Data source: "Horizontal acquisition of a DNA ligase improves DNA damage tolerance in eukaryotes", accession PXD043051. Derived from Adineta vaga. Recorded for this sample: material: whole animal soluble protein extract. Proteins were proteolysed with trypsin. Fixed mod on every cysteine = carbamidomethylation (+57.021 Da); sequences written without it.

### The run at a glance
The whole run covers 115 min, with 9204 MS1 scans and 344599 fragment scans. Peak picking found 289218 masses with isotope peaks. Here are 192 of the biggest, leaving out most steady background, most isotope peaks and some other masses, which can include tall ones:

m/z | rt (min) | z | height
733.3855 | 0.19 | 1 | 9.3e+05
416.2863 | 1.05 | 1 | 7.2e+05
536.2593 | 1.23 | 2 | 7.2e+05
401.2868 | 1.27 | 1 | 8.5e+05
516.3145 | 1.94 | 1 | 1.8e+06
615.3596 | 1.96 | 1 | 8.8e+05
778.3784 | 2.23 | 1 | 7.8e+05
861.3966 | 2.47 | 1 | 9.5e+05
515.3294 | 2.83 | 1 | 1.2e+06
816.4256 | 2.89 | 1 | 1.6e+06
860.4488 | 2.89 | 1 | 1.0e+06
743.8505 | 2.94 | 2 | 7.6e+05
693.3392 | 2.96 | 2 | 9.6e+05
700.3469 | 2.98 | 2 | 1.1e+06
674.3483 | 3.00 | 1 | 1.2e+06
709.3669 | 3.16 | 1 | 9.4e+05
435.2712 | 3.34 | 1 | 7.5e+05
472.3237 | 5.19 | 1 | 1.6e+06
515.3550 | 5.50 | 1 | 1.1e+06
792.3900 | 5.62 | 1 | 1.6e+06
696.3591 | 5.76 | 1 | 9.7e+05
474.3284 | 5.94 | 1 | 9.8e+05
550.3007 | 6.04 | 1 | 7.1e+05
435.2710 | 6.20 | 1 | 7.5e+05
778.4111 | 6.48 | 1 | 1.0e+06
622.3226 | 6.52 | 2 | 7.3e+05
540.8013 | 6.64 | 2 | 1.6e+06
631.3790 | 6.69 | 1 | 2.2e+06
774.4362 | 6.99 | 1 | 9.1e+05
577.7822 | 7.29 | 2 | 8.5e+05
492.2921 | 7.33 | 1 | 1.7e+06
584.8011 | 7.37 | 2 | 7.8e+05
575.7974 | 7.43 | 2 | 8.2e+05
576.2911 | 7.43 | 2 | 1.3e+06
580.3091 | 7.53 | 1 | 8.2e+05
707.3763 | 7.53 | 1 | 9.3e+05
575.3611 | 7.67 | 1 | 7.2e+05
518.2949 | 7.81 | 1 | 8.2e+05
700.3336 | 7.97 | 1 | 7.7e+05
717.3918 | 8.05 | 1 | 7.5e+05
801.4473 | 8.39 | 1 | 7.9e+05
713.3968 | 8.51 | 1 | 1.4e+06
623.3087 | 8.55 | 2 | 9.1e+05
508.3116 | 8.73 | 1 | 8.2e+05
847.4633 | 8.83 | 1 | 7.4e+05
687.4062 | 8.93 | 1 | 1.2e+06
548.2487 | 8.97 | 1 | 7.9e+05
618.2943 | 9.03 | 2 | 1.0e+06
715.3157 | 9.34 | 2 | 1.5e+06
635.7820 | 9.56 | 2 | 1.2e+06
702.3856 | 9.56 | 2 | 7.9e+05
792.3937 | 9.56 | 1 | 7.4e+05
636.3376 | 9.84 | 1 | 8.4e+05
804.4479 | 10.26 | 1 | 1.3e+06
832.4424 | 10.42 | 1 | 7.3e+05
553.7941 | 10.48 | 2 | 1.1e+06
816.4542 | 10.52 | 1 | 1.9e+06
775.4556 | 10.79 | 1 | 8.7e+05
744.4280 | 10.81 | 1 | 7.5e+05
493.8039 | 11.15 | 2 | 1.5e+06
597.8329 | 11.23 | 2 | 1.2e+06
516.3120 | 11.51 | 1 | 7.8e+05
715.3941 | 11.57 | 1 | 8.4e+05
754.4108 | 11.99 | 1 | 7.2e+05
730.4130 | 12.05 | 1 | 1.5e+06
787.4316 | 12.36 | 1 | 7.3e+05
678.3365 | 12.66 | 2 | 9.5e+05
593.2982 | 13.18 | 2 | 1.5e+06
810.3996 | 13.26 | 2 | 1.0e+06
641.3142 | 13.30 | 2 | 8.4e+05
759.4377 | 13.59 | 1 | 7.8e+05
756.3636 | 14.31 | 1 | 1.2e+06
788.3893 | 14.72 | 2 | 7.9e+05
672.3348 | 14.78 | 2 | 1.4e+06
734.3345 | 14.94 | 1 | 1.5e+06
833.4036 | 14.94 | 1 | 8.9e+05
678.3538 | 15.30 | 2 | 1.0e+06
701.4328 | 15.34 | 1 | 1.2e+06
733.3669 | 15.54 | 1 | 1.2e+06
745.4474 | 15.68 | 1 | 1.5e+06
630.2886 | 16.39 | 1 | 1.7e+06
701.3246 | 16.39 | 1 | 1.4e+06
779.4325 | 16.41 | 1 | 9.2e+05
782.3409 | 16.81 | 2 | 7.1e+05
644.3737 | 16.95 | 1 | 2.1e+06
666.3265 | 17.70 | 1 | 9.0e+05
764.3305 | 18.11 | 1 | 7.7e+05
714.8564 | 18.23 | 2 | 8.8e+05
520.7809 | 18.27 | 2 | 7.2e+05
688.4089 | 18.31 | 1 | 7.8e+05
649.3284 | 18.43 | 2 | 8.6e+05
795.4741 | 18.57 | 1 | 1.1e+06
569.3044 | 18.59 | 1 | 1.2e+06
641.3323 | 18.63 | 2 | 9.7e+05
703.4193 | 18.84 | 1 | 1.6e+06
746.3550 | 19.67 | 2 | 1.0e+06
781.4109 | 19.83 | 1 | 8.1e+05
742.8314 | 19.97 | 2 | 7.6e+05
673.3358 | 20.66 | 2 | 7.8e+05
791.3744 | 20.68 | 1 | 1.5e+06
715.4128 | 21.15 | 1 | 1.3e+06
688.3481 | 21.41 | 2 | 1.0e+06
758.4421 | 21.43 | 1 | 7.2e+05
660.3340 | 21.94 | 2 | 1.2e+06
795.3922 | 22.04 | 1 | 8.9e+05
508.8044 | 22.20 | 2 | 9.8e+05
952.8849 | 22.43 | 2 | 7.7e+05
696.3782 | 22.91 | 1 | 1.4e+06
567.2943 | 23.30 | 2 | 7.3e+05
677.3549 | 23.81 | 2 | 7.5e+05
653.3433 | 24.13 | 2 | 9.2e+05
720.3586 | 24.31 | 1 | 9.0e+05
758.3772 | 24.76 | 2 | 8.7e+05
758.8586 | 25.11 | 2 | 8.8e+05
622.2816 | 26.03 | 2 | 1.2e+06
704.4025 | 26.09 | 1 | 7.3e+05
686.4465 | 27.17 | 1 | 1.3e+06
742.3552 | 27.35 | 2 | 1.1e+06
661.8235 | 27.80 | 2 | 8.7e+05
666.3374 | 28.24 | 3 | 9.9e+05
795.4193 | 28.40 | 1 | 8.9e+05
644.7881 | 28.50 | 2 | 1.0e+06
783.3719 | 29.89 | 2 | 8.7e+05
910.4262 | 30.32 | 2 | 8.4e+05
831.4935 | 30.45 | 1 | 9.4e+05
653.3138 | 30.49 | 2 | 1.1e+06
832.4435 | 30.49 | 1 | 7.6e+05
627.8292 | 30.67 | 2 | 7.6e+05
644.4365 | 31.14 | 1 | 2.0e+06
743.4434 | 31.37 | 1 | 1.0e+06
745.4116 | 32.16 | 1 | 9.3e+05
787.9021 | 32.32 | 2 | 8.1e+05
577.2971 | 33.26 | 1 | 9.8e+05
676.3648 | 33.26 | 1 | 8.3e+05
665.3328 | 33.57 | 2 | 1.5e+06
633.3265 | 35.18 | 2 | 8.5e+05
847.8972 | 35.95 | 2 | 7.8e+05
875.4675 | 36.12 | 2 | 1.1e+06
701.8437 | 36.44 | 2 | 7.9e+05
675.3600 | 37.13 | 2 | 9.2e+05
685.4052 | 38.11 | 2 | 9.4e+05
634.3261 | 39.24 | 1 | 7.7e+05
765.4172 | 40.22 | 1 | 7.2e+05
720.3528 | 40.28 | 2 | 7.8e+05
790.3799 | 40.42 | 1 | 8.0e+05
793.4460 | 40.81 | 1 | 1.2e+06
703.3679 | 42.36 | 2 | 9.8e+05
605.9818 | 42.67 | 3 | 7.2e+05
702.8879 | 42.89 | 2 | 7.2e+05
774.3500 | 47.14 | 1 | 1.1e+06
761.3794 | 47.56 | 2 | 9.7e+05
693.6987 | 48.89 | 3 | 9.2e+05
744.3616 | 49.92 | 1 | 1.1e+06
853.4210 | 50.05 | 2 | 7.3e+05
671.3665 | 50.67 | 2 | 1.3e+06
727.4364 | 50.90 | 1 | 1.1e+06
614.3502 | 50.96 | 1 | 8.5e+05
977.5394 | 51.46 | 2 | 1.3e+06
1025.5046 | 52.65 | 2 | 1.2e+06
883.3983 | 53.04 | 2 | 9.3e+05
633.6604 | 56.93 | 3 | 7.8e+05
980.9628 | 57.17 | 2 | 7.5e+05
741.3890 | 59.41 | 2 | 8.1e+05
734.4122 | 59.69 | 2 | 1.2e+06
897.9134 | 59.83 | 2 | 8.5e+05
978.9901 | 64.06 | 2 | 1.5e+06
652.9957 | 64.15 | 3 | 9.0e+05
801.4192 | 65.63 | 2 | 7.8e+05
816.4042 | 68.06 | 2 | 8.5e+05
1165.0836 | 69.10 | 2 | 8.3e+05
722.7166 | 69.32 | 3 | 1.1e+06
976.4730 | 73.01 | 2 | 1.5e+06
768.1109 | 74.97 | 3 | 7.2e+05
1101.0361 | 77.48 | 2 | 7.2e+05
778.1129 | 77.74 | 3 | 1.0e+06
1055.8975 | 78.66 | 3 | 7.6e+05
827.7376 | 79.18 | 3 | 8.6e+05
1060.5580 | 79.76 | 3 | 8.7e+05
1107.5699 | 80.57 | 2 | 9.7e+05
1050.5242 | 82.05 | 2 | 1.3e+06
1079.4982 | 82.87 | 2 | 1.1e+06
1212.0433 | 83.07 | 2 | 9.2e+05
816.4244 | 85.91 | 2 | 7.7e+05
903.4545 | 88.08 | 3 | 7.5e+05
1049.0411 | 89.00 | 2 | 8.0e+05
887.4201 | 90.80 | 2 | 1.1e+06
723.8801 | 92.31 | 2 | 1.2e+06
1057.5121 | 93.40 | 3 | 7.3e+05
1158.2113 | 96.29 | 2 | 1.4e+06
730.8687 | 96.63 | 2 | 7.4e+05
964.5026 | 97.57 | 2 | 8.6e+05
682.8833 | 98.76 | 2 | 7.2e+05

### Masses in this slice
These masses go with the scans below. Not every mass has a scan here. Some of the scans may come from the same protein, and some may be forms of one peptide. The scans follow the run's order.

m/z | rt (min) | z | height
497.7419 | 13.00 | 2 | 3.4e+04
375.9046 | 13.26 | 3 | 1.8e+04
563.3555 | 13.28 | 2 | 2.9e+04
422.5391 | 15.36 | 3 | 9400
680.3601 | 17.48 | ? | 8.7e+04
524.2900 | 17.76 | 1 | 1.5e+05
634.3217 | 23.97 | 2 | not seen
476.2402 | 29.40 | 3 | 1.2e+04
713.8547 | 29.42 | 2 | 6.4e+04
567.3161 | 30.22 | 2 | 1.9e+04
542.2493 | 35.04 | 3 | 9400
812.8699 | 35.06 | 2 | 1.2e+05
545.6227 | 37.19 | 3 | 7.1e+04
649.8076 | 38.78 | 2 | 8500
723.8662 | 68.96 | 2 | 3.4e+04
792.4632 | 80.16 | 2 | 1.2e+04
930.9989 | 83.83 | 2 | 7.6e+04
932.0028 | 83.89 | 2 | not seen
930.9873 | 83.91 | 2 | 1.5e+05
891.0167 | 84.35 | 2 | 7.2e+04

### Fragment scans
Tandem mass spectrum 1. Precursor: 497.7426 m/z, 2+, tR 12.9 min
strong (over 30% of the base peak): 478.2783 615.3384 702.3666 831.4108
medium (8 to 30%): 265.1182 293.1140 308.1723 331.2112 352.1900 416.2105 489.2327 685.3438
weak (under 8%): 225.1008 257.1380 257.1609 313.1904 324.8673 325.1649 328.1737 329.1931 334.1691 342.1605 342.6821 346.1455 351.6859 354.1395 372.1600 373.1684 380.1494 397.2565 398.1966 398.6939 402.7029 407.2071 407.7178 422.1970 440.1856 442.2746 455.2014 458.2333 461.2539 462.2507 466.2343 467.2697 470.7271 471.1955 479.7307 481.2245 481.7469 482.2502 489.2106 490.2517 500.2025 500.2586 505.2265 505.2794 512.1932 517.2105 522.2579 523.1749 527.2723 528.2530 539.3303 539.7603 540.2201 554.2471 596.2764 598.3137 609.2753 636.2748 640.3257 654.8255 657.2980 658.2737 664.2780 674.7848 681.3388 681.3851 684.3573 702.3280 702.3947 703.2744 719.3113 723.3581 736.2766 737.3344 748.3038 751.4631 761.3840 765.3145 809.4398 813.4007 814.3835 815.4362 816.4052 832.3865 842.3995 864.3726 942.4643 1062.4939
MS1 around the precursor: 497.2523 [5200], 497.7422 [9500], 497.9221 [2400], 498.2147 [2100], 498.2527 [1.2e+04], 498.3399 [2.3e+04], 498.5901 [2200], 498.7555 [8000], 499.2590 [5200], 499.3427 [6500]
Best match: YESHFGVR
Reliability: 0.99
Assignments: {"y3 +GVR": 331.2112, "y4 +F": 478.2783, "y5 +H": 615.3384, "y5++": 308.1723, "y6 +S": 702.3666, "y6++": 351.6859, "y7 +E": 831.4108, "y7++": 416.2105, "b2 +YE": 293.1140, "b3 +S": 380.1494, "b4 +H": 517.2105, "b5 +F": 664.2780, "y2-NH3": 257.1609, "y4-NH3": 461.2539, "y5-NH3": 598.3137, "y6-H2O": 684.3573, "y6-NH3": 685.3438, "y6-H2O++": 342.6821, "y7-H2O": 813.4007, "y7-NH3": 814.3835, "y7-H2O++": 407.2071, "b6-H2O": 703.2744, "a2": 265.1182, "a4": 489.2106, "prec-NH3++": 489.2327, "SH internal": 225.1008, "ESH internal": 354.1395}

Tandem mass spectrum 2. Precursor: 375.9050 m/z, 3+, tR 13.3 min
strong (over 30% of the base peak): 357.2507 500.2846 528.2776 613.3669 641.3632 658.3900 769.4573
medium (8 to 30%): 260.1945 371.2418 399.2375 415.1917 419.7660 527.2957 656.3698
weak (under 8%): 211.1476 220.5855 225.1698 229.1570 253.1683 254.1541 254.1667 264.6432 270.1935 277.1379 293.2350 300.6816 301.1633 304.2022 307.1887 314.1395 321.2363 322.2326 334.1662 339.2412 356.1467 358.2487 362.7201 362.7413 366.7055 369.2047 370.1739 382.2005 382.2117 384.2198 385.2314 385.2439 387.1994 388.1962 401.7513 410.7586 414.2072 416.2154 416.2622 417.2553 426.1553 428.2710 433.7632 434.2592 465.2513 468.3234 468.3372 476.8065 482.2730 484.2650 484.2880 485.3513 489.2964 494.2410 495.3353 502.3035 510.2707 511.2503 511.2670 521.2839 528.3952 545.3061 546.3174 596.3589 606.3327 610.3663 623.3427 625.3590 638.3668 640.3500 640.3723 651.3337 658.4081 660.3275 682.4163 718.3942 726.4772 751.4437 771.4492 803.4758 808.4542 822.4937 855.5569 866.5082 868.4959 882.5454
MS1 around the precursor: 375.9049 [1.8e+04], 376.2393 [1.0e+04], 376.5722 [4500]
Best match: IREELKPLK
Reliability: 0.99
Assignments: {"y2 +LK": 260.1945, "y3 +P": 357.2507, "y4 +K": 485.3513, "b2 +IR": 270.1935, "b3 +E": 399.2375, "b4 +E": 528.2776, "b4++": 264.6432, "b5 +L": 641.3632, "b6 +K": 769.4573, "b6++": 385.2314, "b7 +P": 866.5082, "b7++": 433.7632, "y3-H2O": 339.2412, "y4-NH3": 468.3234, "b2-NH3": 253.1683, "b3-NH3": 382.2117, "b4-H2O": 510.2707, "b4-NH3": 511.2503, "b5-H2O": 623.3427, "b6-H2O": 751.4437, "a3": 371.2418, "a4": 500.2846, "a5": 613.3669, "REE internal": 415.1917}

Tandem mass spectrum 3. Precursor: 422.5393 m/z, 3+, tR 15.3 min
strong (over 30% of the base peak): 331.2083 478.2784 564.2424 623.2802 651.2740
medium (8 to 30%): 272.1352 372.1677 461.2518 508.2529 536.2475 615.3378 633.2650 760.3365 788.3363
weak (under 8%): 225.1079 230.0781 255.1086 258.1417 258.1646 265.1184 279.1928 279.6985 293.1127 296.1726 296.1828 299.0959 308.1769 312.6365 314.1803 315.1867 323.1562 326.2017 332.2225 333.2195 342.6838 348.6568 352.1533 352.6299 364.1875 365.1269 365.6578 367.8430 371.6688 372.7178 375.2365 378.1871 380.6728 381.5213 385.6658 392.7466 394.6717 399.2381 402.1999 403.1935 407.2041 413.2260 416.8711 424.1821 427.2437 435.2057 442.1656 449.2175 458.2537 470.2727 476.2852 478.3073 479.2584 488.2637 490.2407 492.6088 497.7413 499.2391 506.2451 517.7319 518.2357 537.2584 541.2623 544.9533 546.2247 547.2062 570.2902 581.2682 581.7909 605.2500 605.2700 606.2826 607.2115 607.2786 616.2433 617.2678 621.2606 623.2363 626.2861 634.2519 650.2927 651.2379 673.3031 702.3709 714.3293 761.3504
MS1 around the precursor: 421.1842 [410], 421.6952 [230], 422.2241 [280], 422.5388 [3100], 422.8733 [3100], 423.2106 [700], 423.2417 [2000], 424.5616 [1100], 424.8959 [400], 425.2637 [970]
Against scan 1, the neutral mass is about 271.13 Da heavier. Shared peaks include that scan's y3, y4, y5, y5++ and y6. Shifted by that mass: that scan's b2 to 564.2424 (b4 here), b3 to 651.2740 (b5 here), b4 to 788.3363 (b6 here).
Best match: DRYESHFGVR
Reliability: 0.99
Assignments: {"y3 +GVR": 331.2083, "y4 +F": 478.2784, "y5 +H": 615.3378, "y5++": 308.1769, "y6 +S": 702.3709, "y8++ +YE": 497.7413, "b2 +DR": 272.1352, "b3 +Y": 435.2057, "b4 +E": 564.2424, "b5 +S": 651.2740, "b6 +H": 788.3363, "b6++": 394.6717, "y3-NH3": 314.1803, "y4-NH3": 461.2518, "y6-H2O++": 342.6838, "b2-NH3": 255.1086, "b4-H2O": 546.2247, "b5-H2O": 633.2650, "b5-NH3": 634.2519, "b6-H2O++": 385.6658, "a3": 407.2041, "a4": 536.2475, "a5": 623.2802, "a6": 760.3365, "YE-CO internal": 265.1184, "YE internal": 293.1127, "SHF internal": 372.1677, "RYE internal": 449.2175}

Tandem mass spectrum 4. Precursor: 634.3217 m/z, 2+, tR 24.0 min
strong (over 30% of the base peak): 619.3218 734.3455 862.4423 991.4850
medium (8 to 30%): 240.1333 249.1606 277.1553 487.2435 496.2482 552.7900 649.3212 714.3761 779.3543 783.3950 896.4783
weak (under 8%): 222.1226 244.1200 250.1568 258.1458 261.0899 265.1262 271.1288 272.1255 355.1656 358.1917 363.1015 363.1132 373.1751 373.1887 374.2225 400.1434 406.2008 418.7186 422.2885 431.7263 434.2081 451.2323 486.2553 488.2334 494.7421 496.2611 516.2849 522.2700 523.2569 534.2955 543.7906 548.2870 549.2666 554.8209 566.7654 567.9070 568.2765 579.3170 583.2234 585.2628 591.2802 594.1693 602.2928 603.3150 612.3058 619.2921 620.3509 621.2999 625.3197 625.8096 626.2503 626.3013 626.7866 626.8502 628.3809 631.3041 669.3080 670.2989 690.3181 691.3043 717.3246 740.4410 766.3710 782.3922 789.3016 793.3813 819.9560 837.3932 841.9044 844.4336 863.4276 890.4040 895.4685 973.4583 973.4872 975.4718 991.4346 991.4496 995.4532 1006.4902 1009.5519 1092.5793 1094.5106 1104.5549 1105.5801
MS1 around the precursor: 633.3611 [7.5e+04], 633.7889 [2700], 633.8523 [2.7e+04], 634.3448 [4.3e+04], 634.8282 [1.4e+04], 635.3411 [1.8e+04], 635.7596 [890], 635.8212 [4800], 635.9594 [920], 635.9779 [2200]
Best match: YIEKDPAFER
Reliability: 0.99
Assignments: {"y3 +FER": 451.2323, "y4 +A": 522.2700, "y5 +P": 619.3218, "y6 +D": 734.3455, "y7 +K": 862.4423, "y7++": 431.7263, "y8 +E": 991.4850, "y8++": 496.2482, "y9++ +I": 552.7900, "b2 +YI": 277.1553, "b3 +E": 406.2008, "b4 +K": 534.2955, "b5 +D": 649.3212, "y3-NH3": 434.2081, "y5-NH3": 602.2928, "y6-NH3": 717.3246, "y7-H2O": 844.4336, "y8-H2O": 973.4872, "y8-H2O++": 487.2435, "y9-H2O++": 543.7906, "b4-H2O": 516.2849, "b5-H2O": 631.3041, "a2": 249.1606, "prec-H2O++": 625.3197, "prec-NH3++": 625.8096, "EK-H2O internal": 240.1333, "EK internal": 258.1458, "EKD internal": 373.1751, "IEKD internal": 486.2553}

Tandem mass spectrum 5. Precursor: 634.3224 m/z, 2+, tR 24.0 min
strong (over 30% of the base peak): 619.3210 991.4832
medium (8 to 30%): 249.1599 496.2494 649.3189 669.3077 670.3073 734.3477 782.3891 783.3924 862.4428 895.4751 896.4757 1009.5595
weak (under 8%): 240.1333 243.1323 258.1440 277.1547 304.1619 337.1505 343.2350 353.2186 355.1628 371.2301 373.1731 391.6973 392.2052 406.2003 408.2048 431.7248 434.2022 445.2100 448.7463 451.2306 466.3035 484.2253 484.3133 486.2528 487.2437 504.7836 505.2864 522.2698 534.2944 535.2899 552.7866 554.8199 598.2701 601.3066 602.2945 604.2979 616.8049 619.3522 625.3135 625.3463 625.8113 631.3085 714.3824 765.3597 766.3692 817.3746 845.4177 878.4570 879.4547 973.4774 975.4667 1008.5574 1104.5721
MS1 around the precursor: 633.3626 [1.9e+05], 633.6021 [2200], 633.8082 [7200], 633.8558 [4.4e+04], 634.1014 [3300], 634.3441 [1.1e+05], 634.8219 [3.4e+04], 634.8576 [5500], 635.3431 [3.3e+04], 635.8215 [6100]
The same precursor as scan 4 and at about the same time. The peaks in common include scan 4's y4, y5, y6, y7, y7++, y8, y8++ and y9++.
Best match: YIEKDPAFER
Reliability: 0.99
Assignments: {"y2 +ER": 304.1619, "y3 +F": 451.2306, "y4 +A": 522.2698, "y5 +P": 619.3210, "y6 +D": 734.3477, "y7 +K": 862.4428, "y7++": 431.7248, "y8 +E": 991.4832, "y8++": 496.2494, "y9 +I": 1104.5721, "y9++": 552.7866, "b2 +YI": 277.1547, "b3 +E": 406.2003, "b4 +K": 534.2944, "b5 +D": 649.3189, "y3-NH3": 434.2022, "y5-H2O": 601.3066, "y5-NH3": 602.2945, "y7-NH3": 845.4177, "y8-H2O": 973.4774, "y8-H2O++": 487.2437, "b5-H2O": 631.3085, "a2": 249.1599, "prec-H2O++": 625.3135, "prec-NH3++": 625.8113, "IE internal": 243.1323, "EKD-H2O internal": 355.1628, "EKD internal": 373.1731, "PAFE internal": 445.2100, "IEKD internal": 486.2528}
Probably mixed in: GTVIIIANHGDR [z=2] - b3 258.1440, b4 371.2301, y4 484.2253, b5 484.3133, y5 598.2701, y6 669.3077, y7 782.3891, y8 895.4751, y9 1008.5574

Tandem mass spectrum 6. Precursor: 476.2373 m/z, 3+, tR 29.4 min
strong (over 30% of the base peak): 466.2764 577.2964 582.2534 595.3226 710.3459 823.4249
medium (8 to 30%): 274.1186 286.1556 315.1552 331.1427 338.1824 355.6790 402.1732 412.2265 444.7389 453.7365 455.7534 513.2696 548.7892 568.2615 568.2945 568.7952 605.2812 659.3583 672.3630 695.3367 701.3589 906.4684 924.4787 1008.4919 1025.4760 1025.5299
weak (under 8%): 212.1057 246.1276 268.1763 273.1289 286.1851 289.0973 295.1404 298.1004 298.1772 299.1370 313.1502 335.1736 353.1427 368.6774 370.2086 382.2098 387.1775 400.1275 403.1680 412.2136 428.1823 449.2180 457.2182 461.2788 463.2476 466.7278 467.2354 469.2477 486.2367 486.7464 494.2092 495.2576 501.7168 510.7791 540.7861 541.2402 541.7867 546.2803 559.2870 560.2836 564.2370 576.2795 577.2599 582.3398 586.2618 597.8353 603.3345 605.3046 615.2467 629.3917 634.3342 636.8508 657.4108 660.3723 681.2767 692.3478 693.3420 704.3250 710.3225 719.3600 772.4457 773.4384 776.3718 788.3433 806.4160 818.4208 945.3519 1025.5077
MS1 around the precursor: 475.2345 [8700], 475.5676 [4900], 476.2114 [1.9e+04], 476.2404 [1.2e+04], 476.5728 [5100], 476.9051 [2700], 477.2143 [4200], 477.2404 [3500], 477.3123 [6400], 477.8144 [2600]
Best match: CIGATTLDEYRK
Reliability: 0.99
Assignments: {"y3 +YRK": 466.2764, "y4 +E": 595.3226, "y5 +D": 710.3459, "y5++": 355.6790, "y6 +L": 823.4249, "y6++": 412.2136, "y7 +T": 924.4787, "y8 +T": 1025.5299, "y8++": 513.2696, "y9++ +A": 548.7892, "y10++ +G": 577.2964, "b2 +CI": 274.1186, "b3 +G": 331.1427, "b4 +A": 402.1732, "y2-NH3": 286.1851, "y5-H2O": 692.3478, "y6-NH3": 806.4160, "y7-H2O": 906.4684, "y7-H2O++": 453.7365, "y8-NH3": 1008.4919, "y10-H2O++": 568.2945, "b6-H2O": 586.2618, "a2": 246.1276, "DEYR internal": 564.2370, "y10-H2O++ 13C": 568.7952}

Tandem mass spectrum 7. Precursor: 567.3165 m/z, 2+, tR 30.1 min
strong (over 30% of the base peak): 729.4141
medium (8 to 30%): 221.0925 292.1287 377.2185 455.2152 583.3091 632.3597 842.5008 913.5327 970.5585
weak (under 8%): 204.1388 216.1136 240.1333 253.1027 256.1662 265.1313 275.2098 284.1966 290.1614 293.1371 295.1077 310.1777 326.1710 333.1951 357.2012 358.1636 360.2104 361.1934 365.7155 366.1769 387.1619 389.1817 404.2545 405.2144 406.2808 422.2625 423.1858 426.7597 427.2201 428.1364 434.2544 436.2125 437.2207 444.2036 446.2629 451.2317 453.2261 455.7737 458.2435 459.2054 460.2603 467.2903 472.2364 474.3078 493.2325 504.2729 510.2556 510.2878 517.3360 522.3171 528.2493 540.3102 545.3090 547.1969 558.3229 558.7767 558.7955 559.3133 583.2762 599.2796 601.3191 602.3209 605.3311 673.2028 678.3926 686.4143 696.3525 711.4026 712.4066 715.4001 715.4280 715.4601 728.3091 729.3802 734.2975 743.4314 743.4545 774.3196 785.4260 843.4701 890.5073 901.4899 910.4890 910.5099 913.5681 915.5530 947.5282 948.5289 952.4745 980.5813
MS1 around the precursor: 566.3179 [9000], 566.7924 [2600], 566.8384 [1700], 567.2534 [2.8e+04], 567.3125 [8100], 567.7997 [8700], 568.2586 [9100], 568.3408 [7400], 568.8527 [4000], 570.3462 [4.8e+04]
Best match: YGAIPDLEKK
Reliability: 0.99
Assignments: {"y2 +KK": 275.2098, "y3 +E": 404.2545, "y4 +L": 517.3360, "y5 +D": 632.3597, "y6 +P": 729.4141, "y7 +I": 842.5008, "y8 +A": 913.5327, "y9 +G": 970.5585, "b2 +YG": 221.0925, "b3 +A": 292.1287, "b4 +I": 405.2144, "y6-H2O": 711.4026, "b6-H2O": 599.2796, "a4": 377.2185, "prec-NH3++": 558.7955, "IPD internal": 326.1710, "DLE internal": 358.1636, "PDLE internal": 455.2152, "PDLEK internal": 583.3091}

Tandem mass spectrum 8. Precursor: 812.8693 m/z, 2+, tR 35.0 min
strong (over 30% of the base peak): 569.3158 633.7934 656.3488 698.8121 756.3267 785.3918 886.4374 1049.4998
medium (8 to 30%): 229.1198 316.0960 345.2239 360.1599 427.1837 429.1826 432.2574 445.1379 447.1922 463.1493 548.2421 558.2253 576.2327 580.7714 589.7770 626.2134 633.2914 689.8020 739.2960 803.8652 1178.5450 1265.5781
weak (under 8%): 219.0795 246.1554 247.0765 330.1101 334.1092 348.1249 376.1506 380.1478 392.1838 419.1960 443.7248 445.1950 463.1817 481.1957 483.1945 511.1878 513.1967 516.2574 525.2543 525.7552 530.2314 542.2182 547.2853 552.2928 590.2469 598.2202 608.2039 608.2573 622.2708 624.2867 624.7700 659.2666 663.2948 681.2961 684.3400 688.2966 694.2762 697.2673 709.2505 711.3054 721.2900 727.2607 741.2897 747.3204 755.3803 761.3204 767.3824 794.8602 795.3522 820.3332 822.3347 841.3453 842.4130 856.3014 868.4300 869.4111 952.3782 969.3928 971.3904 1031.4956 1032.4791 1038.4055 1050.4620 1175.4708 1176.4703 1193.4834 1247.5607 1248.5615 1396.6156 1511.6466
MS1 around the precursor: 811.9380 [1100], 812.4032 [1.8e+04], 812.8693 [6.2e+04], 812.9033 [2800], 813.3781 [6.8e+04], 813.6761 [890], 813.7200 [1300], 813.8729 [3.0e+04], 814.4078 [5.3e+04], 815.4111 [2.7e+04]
Best match: IDMSEYTESHSVAR
Reliability: 0.99
Assignments: {"y2 +AR": 246.1554, "y3 +V": 345.2239, "y4 +S": 432.2574, "y5 +H": 569.3158, "y6 +S": 656.3488, "y7 +E": 785.3918, "y8 +T": 886.4374, "y8++": 443.7248, "y9 +Y": 1049.4998, "y9++": 525.2543, "y10 +E": 1178.5450, "y10++": 589.7770, "y11 +S": 1265.5781, "y11++": 633.2914, "y12 +M": 1396.6156, "y12++": 698.8121, "y13 +D": 1511.6466, "y13++": 756.3267, "b2 +ID": 229.1198, "b3 +M": 360.1599, "b4 +S": 447.1922, "b5 +E": 576.2327, "b6 +Y": 739.2960, "b8 +TE": 969.3928, "b10 +SH": 1193.4834, "y5-NH3": 552.2928, "y7-H2O": 767.3824, "y8-H2O": 868.4300, "y8-NH3": 869.4111, "y9-H2O": 1031.4956, "y9-NH3": 1032.4791, "y10-H2O++": 580.7714, "y11-H2O": 1247.5607, "y11-NH3": 1248.5615, "y11-H2O++": 624.2867, "y12-H2O++": 689.8020, "y13-H2O++": 747.3204, "b4-H2O": 429.1826, "b5-H2O": 558.2253, "b6-H2O": 721.2900, "b7-H2O": 822.3347, "b9-H2O": 1038.4055, "b10-H2O": 1175.4708, "b12-H2O++": 681.2961, "a4": 419.1960, "a5": 548.2421, "a6": 711.3054, "prec-H2O++": 803.8652, "MS internal": 219.0795, "DM internal": 247.0765, "DMS-H2O internal": 316.0960, "MSE-H2O internal": 330.1101, "DMS internal": 334.1092, "MSE internal": 348.1249, "SEY internal": 380.1478, "DMSE internal": 463.1493, "SEYT internal": 481.1957, "MSEY internal": 511.1878, "y9++ 13C": 525.7552, "y11++ 13C": 633.7934}

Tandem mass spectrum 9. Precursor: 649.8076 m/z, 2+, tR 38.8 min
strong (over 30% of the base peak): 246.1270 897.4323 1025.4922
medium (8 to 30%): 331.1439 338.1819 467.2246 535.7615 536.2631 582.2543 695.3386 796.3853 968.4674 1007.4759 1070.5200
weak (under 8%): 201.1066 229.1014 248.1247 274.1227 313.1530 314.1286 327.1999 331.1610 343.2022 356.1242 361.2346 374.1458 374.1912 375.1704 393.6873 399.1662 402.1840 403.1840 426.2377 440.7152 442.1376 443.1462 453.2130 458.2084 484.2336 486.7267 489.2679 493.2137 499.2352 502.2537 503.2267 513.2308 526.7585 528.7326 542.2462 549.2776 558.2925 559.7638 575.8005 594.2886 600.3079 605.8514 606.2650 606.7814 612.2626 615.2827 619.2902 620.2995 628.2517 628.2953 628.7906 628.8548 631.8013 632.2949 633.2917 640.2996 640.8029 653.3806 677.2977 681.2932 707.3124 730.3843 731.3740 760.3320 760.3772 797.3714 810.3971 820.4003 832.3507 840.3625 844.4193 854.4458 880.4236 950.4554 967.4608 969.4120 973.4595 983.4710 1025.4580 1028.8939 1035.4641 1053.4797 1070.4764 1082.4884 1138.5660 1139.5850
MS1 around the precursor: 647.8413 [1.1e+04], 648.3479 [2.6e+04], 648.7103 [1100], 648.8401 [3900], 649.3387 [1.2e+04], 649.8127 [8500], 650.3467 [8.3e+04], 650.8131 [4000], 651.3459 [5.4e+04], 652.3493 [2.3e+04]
Compared with scan 6, this peptide measures about 128.09 Da lighter. Recurring here: scan 6's b2, b3 and b4. Moved by the same mass: that scan's y3 to 338.1819 (y2 here), y4 to 467.2246 (y3 here), y5 to 582.2543 (y4 here), y6 to 695.3386 (y5 here), y7 to 796.3853 (y6 here).
Best match: CIGATTLDEYR
Reliability: 0.99
Assignments: {"y2 +YR": 338.1819, "y3 +E": 467.2246, "y4 +D": 582.2543, "y5 +L": 695.3386, "y6 +T": 796.3853, "y7 +T": 897.4323, "y8 +A": 968.4674, "y9 +G": 1025.4922, "y10 +I": 1138.5660, "b2 +CI": 274.1227, "b3 +G": 331.1439, "b4 +A": 402.1840, "b5 +T": 503.2267, "y8-H2O": 950.4554, "y9-H2O": 1007.4759, "a2": 246.1270, "prec-H2O++": 640.8029, "GATT internal": 331.1610}

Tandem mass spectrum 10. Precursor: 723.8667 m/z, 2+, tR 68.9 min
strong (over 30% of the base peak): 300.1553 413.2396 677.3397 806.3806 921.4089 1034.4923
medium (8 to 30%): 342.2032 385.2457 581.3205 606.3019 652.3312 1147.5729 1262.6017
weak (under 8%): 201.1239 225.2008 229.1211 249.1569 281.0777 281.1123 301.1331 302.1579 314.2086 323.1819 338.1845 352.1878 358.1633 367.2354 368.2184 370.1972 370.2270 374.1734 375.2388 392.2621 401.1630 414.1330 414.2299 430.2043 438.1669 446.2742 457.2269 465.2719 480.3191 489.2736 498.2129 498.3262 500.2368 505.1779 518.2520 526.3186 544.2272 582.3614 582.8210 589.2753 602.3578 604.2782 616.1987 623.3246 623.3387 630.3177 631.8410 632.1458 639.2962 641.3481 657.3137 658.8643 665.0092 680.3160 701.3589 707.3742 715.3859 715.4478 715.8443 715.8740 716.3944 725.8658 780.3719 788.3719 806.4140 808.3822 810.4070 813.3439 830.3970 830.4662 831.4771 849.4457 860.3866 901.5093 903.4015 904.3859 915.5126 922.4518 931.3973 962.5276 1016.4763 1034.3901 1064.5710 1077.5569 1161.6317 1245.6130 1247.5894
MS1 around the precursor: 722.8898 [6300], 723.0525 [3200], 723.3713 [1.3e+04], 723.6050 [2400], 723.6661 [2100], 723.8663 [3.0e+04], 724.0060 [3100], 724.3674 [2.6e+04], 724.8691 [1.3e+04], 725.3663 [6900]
Best match: AIDLIDEACASIR
Reliability: 0.99
Assignments: {"y3 +SIR": 375.2388, "y4 +A": 446.2742, "y5 +C": 606.3019, "y6 +A": 677.3397, "y7 +E": 806.3806, "y8 +D": 921.4089, "y9 +I": 1034.4923, "y10 +L": 1147.5729, "y11 +D": 1262.6017, "b3 +AID": 300.1553, "b4 +L": 413.2396, "b5 +I": 526.3186, "b6 +D": 641.3481, "y5-NH3": 589.2753, "y7-H2O": 788.3719, "y8-H2O": 903.4015, "y8-NH3": 904.3859, "y9-H2O": 1016.4763, "b6-H2O": 623.3387, "a4": 385.2457, "a5": 498.3262, "SI internal": 201.1239, "IDL internal": 342.2032, "IDE internal": 358.1633, "DLID internal": 457.2269}

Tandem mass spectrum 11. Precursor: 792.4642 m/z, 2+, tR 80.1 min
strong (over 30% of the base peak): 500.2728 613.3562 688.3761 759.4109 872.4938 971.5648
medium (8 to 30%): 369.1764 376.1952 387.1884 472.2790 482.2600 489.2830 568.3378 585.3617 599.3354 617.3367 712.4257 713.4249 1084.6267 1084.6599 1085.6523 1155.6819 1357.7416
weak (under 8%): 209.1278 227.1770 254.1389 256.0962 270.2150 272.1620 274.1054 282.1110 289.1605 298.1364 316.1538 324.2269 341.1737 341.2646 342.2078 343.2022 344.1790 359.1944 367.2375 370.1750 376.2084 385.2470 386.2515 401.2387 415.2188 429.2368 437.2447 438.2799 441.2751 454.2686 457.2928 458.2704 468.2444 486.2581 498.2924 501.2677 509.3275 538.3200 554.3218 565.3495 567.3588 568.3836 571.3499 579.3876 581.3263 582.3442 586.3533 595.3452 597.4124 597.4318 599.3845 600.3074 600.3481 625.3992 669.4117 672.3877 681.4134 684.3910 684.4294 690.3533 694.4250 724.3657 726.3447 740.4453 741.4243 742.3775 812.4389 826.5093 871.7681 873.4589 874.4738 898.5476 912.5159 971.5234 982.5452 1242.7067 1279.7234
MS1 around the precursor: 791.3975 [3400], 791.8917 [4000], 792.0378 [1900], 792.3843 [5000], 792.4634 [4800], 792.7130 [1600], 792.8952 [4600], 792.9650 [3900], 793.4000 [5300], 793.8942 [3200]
Best match: ILDSALVIAAQLSNR
Reliability: 0.99
Assignments: {"y2 +NR": 289.1605, "y3 +S": 376.1952, "y4 +L": 489.2830, "y5 +Q": 617.3367, "y6 +A": 688.3761, "y7 +A": 759.4109, "y8 +I": 872.4938, "y9 +V": 971.5648, "y10 +L": 1084.6599, "y11 +A": 1155.6819, "y12 +S": 1242.7067, "y13 +D": 1357.7416, "b2 +IL": 227.1770, "b3 +D": 342.2078, "b4 +S": 429.2368, "b5 +A": 500.2728, "b6 +L": 613.3562, "b7 +V": 712.4257, "y5-H2O": 599.3354, "y5-NH3": 600.3074, "y7-NH3": 742.3775, "b5-H2O": 482.2600, "b6-H2O": 595.3452, "b7-H2O": 694.4250, "a4": 401.2387, "a5": 472.2790, "a6": 585.3617, "a7": 684.4294, "SAL internal": 272.1620, "DSA internal": 274.1054, "LDSA internal": 387.1884}

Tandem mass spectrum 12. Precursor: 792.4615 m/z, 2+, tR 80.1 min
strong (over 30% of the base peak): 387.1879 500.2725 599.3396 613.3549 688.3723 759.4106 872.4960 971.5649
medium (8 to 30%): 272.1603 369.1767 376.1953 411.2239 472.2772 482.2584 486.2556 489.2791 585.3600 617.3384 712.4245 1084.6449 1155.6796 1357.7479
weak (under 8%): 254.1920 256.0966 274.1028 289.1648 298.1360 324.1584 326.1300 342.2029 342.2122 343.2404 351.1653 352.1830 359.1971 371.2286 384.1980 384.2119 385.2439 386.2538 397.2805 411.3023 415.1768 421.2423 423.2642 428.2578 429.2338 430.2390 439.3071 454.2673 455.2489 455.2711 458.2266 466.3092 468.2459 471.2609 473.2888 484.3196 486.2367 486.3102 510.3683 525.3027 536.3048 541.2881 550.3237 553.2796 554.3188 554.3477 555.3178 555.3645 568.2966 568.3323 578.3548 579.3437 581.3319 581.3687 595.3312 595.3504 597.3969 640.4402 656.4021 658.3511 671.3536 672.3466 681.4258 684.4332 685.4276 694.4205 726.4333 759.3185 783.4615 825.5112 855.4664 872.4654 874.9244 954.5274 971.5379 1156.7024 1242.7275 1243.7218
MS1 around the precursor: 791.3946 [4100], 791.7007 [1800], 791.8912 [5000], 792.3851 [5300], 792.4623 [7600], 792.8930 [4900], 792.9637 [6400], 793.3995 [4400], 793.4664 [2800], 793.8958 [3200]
Same precursor as scan 11 and at about the same time. The peaks in common include that scan's y6, y7, y8, y9, y10, y11, y12 and y13.
Best match: ILDSALVIAAQLSNR
Reliability: 0.99
Assignments: {"y2 +NR": 289.1648, "y3 +S": 376.1953, "y4 +L": 489.2791, "y5 +Q": 617.3384, "y6 +A": 688.3723, "y7 +A": 759.4106, "y8 +I": 872.4960, "y9 +V": 971.5649, "y10 +L": 1084.6449, "y11 +A": 1155.6796, "y11++": 578.3548, "y12 +S": 1242.7275, "y13 +D": 1357.7479, "b3 +ILD": 342.2029, "b4 +S": 429.2338, "b5 +A": 500.2725, "b6 +L": 613.3549, "b7 +V": 712.4245, "b8 +I": 825.5112, "y6-NH3": 671.3536, "y8-NH3": 855.4664, "y9-NH3": 954.5274, "b4-H2O": 411.2239, "b5-H2O": 482.2584, "b6-H2O": 595.3504, "b7-H2O": 694.4205, "a5": 472.2772, "a6": 585.3600, "a7": 684.4332, "prec-H2O++": 783.4615, "SAL internal": 272.1603, "DSA internal": 274.1028, "SALV internal": 371.2286, "LDSA internal": 387.1879, "ALVI internal": 397.2805}

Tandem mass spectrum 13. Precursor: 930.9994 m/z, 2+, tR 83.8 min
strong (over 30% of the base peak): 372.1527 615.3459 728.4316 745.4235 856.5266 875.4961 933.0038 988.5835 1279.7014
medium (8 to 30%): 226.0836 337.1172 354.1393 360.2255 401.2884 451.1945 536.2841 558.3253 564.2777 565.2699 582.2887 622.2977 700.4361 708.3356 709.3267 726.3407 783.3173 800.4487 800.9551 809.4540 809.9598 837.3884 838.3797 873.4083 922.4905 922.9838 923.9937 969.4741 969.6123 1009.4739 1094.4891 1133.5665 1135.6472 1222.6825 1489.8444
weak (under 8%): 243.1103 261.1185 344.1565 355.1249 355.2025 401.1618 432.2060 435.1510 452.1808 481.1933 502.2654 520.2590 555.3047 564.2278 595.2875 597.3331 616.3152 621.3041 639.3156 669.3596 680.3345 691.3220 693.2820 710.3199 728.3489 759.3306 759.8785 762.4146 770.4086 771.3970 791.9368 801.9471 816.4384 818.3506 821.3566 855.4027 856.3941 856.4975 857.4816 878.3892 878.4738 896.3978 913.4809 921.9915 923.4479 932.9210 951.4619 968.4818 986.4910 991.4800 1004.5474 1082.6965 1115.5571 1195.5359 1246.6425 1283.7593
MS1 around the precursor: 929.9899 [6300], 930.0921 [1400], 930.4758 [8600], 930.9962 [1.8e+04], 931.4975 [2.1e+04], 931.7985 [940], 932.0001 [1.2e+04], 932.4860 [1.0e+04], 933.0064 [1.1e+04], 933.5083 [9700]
Best match: QN[+0.9840]QPIGSFLFLGPTGVGK
Reliability: 0.70
Competing matches: QNQ[+0.9840]PIGSFLFLGPTGVGK, probability 0.25
Assignments (top candidate): {"y4": 360.2255, "y6 +PT": 558.3253, "y7 +G": 615.3459, "y8 +L": 728.4316, "y9 +F": 875.4961, "y10 +L": 988.5835, "y11 +F": 1135.6472, "y12 +S": 1222.6825, "y13 +G": 1279.7014, "y15 +PI": 1489.8444, "y15++": 745.4235, "y16++ +Q": 809.4540, "b3 +QN[+0.9840]Q": 372.1527, "b5 +PI": 582.2887, "b6 +G": 639.3156, "b7 +S": 726.3407, "b8 +F": 873.4083, "b9 +L": 986.4910, "b10 +F": 1133.5665, "b11 +L": 1246.6425, "y7-H2O": 597.3331, "y9-H2O": 857.4816, "y16-H2O++": 800.4487, "b2-H2O": 226.0836, "b3-H2O": 354.1393, "b3-NH3": 355.1249, "b4-H2O": 451.1945, "b4-NH3": 452.1808, "b5-H2O": 564.2777, "b5-NH3": 565.2699, "b6-H2O": 621.3041, "b7-H2O": 708.3356, "b8-H2O": 855.4027, "b8-NH3": 856.3941, "b9-H2O": 968.4818, "b9-NH3": 969.4741, "b10-H2O": 1115.5571, "a3": 344.1565, "prec-H2O++": 921.9915, "prec-NH3++": 922.4905, "PIGSF internal": 502.2654, "y16-H2O++ 13C": 800.9551, "y16++ 13C": 809.9598, "prec-NH3++ 13C": 922.9838}

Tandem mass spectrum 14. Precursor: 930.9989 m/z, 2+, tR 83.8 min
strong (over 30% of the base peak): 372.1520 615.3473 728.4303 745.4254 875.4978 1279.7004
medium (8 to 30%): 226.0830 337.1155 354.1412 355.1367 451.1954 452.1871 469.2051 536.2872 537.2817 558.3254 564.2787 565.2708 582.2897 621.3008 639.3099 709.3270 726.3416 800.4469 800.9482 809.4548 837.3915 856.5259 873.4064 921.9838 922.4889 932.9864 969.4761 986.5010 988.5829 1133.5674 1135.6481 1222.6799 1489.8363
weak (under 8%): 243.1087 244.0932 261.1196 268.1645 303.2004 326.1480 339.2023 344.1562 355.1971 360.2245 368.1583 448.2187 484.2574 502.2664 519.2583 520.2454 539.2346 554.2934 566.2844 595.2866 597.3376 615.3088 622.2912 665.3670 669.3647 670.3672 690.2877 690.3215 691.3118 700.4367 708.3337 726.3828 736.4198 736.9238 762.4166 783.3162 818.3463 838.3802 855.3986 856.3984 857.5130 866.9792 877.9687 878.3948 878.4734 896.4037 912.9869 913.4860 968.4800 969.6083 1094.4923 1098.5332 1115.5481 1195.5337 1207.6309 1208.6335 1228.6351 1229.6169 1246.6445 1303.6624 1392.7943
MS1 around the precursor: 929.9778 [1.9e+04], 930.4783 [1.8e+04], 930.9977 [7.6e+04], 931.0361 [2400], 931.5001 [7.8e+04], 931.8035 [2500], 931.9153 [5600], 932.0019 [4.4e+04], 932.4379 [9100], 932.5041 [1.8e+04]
Best match: QN[+0.9840]QPIGSFLFLGPTGVGK
Reliability: 0.95
Assignments: {"y3 +VGK": 303.2004, "y4 +G": 360.2245, "y6 +PT": 558.3254, "y7 +G": 615.3473, "y8 +L": 728.4303, "y9 +F": 875.4978, "y10 +L": 988.5829, "y11 +F": 1135.6481, "y12 +S": 1222.6799, "y13 +G": 1279.7004, "y14 +I": 1392.7943, "y15 +P": 1489.8363, "y15++": 745.4254, "y16++ +Q": 809.4548, "b2 +QN[+0.9840]": 244.0932, "b3 +Q": 372.1520, "b4 +P": 469.2051, "b5 +I": 582.2897, "b6 +G": 639.3099, "b7 +S": 726.3416, "b8 +F": 873.4064, "b9 +L": 986.5010, "b10 +F": 1133.5674, "b11 +L": 1246.6445, "b12 +G": 1303.6624, "y7-H2O": 597.3376, "y15-H2O++": 736.4198, "y16-H2O++": 800.4469, "y16-NH3++": 800.9482, "b2-H2O": 226.0830, "b3-H2O": 354.1412, "b4-H2O": 451.1954, "b5-H2O": 564.2787, "b6-H2O": 621.3008, "b6-NH3": 622.2912, "b7-H2O": 708.3337, "b8-H2O": 855.3986, "b9-H2O": 968.4800, "b9-NH3": 969.4761, "b10-H2O": 1115.5481, "b11-H2O": 1228.6351, "b11-NH3": 1229.6169, "a3": 344.1562, "a5": 554.2934, "prec-H2O++": 921.9838, "prec-NH3++": 922.4889, "PIG internal": 268.1645, "QPI internal": 339.2023, "PIGS internal": 355.1971, "PIGSF internal": 502.2664, "y15-H2O++ 13C": 736.9238, "b8-H2O 13C": 856.3984}

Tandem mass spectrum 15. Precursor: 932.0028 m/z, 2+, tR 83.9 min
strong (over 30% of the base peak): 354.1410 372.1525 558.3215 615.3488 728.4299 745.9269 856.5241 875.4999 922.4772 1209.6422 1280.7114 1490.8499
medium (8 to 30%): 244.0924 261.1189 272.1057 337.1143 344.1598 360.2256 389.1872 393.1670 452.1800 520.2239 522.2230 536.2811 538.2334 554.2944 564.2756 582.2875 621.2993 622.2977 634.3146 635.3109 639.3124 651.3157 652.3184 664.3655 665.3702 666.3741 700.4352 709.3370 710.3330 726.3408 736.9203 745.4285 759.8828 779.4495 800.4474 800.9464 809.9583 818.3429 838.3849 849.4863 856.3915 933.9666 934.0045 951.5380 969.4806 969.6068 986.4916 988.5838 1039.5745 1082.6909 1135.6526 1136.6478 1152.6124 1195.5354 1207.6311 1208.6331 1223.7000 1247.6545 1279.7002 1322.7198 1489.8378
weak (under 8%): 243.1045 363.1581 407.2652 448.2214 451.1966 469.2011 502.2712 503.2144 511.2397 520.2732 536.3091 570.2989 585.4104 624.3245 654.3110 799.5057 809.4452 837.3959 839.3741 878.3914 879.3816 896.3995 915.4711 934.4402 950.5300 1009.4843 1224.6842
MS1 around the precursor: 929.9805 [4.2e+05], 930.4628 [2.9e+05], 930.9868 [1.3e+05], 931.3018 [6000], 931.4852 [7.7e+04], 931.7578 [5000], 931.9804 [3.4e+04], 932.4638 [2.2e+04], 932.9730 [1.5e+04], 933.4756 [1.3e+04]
Best match: QN[+0.9840]QPIGSFLFLGPTGVGK isolated at M+2
Reliability: 0.70
Competing matches: Q[+0.9840]NQPIGSFLFLGPTGVGK isolated at M+2, probability 0.15
Assignments (top candidate): {"y4": 360.2256, "y6 +PT": 558.3215, "y7 +G": 615.3488, "y8 +L": 728.4299, "y9 +F": 875.4999, "y10 +L": 988.5838, "y11 +F": 1135.6526, "y13 +GS": 1279.7002, "y15 +PI": 1489.8378, "y15++": 745.4285, "y16++ +Q": 809.4452, "b2 +QN[+0.9840]": 244.0924, "b3 +Q": 372.1525, "b4 +P": 469.2011, "b5 +I": 582.2875, "b6 +G": 639.3124, "b7 +S": 726.3408, "b9 +FL": 986.4916, "y15-NH3++": 736.9203, "y16-H2O++": 800.4474, "y16-NH3++": 800.9464, "b3-H2O": 354.1410, "b4-H2O": 451.1966, "b4-NH3": 452.1800, "b5-H2O": 564.2756, "b6-H2O": 621.2993, "b8-NH3": 856.3915, "b9-NH3": 969.4806, "a3": 344.1598, "a5": 554.2944, "prec-NH3++": 922.4772, "b6-H2O 13C": 622.2977, "y15++ 13C": 745.9269, "y11 13C": 1136.6478, "y13 13C": 1280.7114, "y15 13C": 1490.8499}

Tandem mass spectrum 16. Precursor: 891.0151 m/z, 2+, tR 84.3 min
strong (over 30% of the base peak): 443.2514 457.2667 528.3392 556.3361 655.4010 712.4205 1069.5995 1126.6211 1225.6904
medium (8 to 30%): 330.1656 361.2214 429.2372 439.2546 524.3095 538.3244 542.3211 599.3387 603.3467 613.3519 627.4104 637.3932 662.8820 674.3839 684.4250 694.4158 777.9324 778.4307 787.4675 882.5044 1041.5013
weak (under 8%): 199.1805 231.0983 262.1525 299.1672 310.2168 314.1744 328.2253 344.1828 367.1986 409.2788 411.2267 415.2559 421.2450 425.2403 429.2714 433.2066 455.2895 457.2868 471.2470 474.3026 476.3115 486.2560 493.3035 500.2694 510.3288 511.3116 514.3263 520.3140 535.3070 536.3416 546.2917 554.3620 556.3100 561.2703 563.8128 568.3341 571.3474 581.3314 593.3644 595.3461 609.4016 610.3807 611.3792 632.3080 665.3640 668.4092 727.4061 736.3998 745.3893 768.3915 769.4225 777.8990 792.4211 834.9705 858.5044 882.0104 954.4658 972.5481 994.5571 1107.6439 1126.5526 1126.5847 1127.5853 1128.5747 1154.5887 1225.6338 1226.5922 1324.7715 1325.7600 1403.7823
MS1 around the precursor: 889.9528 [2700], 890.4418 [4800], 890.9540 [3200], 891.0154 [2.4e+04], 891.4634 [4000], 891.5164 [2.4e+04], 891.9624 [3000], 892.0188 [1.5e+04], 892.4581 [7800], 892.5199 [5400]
Best match: LLTEVVGPNAIAEIVSR
Reliability: 0.99
Assignments: {"y2 +SR": 262.1525, "y3 +V": 361.2214, "y4 +I": 474.3026, "y5 +E": 603.3467, "y6 +A": 674.3839, "y7 +I": 787.4675, "y8 +A": 858.5044, "y9 +N": 972.5481, "y10 +P": 1069.5995, "y10++": 535.3070, "y11 +G": 1126.6211, "y11++": 563.8128, "y12 +V": 1225.6904, "y12++": 613.3519, "y13 +V": 1324.7715, "y13++": 662.8820, "y14++ +E": 727.4061, "y15++ +T": 777.9324, "b3 +LLT": 328.2253, "b4 +E": 457.2667, "b5 +V": 556.3361, "b6 +V": 655.4010, "b7 +G": 712.4205, "b10 +PNA": 994.5571, "b11 +I": 1107.6439, "y8-NH3++": 421.2450, "y15-NH3++": 769.4225, "b3-H2O": 310.2168, "b4-H2O": 439.2546, "b5-H2O": 538.3244, "b6-H2O": 637.3932, "b7-H2O": 694.4158, "b14-NH3": 1403.7823, "a2": 199.1805, "a4": 429.2714, "a5": 528.3392, "a6": 627.4104, "a7": 684.4250, "prec-H2O++": 882.0104, "prec-NH3++": 882.5044, "TE internal": 231.0983, "TEV internal": 330.1656, "LTE internal": 344.1828, "TEVV internal": 429.2372, "LTEV internal": 443.2514, "y15++ 13C": 778.4307}

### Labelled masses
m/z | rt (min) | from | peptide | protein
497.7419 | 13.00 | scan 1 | YESHFGVR | Clp R domain-containing protein (A0A815RTB3)
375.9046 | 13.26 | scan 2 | IREELKPLK | Clp R domain-containing protein (A0A815RTB3)
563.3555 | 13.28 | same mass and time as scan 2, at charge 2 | IREELKPLK | Clp R domain-containing protein (A0A815RTB3)
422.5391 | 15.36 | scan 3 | DRYESHFGVR | Clp R domain-containing protein (A0A815RTB3)
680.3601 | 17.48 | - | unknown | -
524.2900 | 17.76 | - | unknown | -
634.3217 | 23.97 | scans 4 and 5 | YIEKDPAFER | Clp R domain-containing protein (A0A815RTB3)
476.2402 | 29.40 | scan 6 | CIGATTLDEYRK | Clp R domain-containing protein (A0A815RTB3)
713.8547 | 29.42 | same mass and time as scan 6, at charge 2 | CIGATTLDEYRK | Clp R domain-containing protein (A0A815RTB3)
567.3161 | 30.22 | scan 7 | YGAIPDLEKK | Clp R domain-containing protein (A0A815RTB3)
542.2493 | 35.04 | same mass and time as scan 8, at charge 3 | IDMSEYTESHSVAR | Clp R domain-containing protein (A0A815RTB3)
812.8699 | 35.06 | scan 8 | IDMSEYTESHSVAR | Clp R domain-containing protein (A0A815RTB3)
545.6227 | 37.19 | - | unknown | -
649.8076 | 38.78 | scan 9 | CIGATTLDEYR | Clp R domain-containing protein (A0A815RTB3)
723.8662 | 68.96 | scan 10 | AIDLIDEACASIR | Clp R domain-containing protein (A0A815RTB3)
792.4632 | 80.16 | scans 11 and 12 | ILDSALVIAAQLSNR | Clp R domain-containing protein (A0A815RTB3)
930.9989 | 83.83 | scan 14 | QN[+0.9840]QPIGSFLFLGPTGVGK | Clp R domain-containing protein (A0A815RTB3)
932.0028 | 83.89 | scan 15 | QN[+0.9840]QPIGSFLFLGPTGVGK isolated at M+2 (uncertain) | Clp R domain-containing protein (A0A815RTB3)
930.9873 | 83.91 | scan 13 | QN[+0.9840]QPIGSFLFLGPTGVGK (site uncertain) | Clp R domain-containing protein (A0A815RTB3)
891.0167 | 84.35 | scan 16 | LLTEVVGPNAIAEIVSR | Clp R domain-containing protein (A0A815RTB3)

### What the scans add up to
- Scans 1, 2, 3, 4, 5, 6, 7, 8, 9, 10, 11, 12, 13, 14, 15 and 16: 12 peptides of Clp R domain-containing protein (EDS130_LOCUS41518, A0A815RTB3, Adineta ricciae). These scans cover residues 302-323, 347-371, 382-394, 443-451, 495-504, 861-877, 929-946 and 967-980 of its 1159 residues.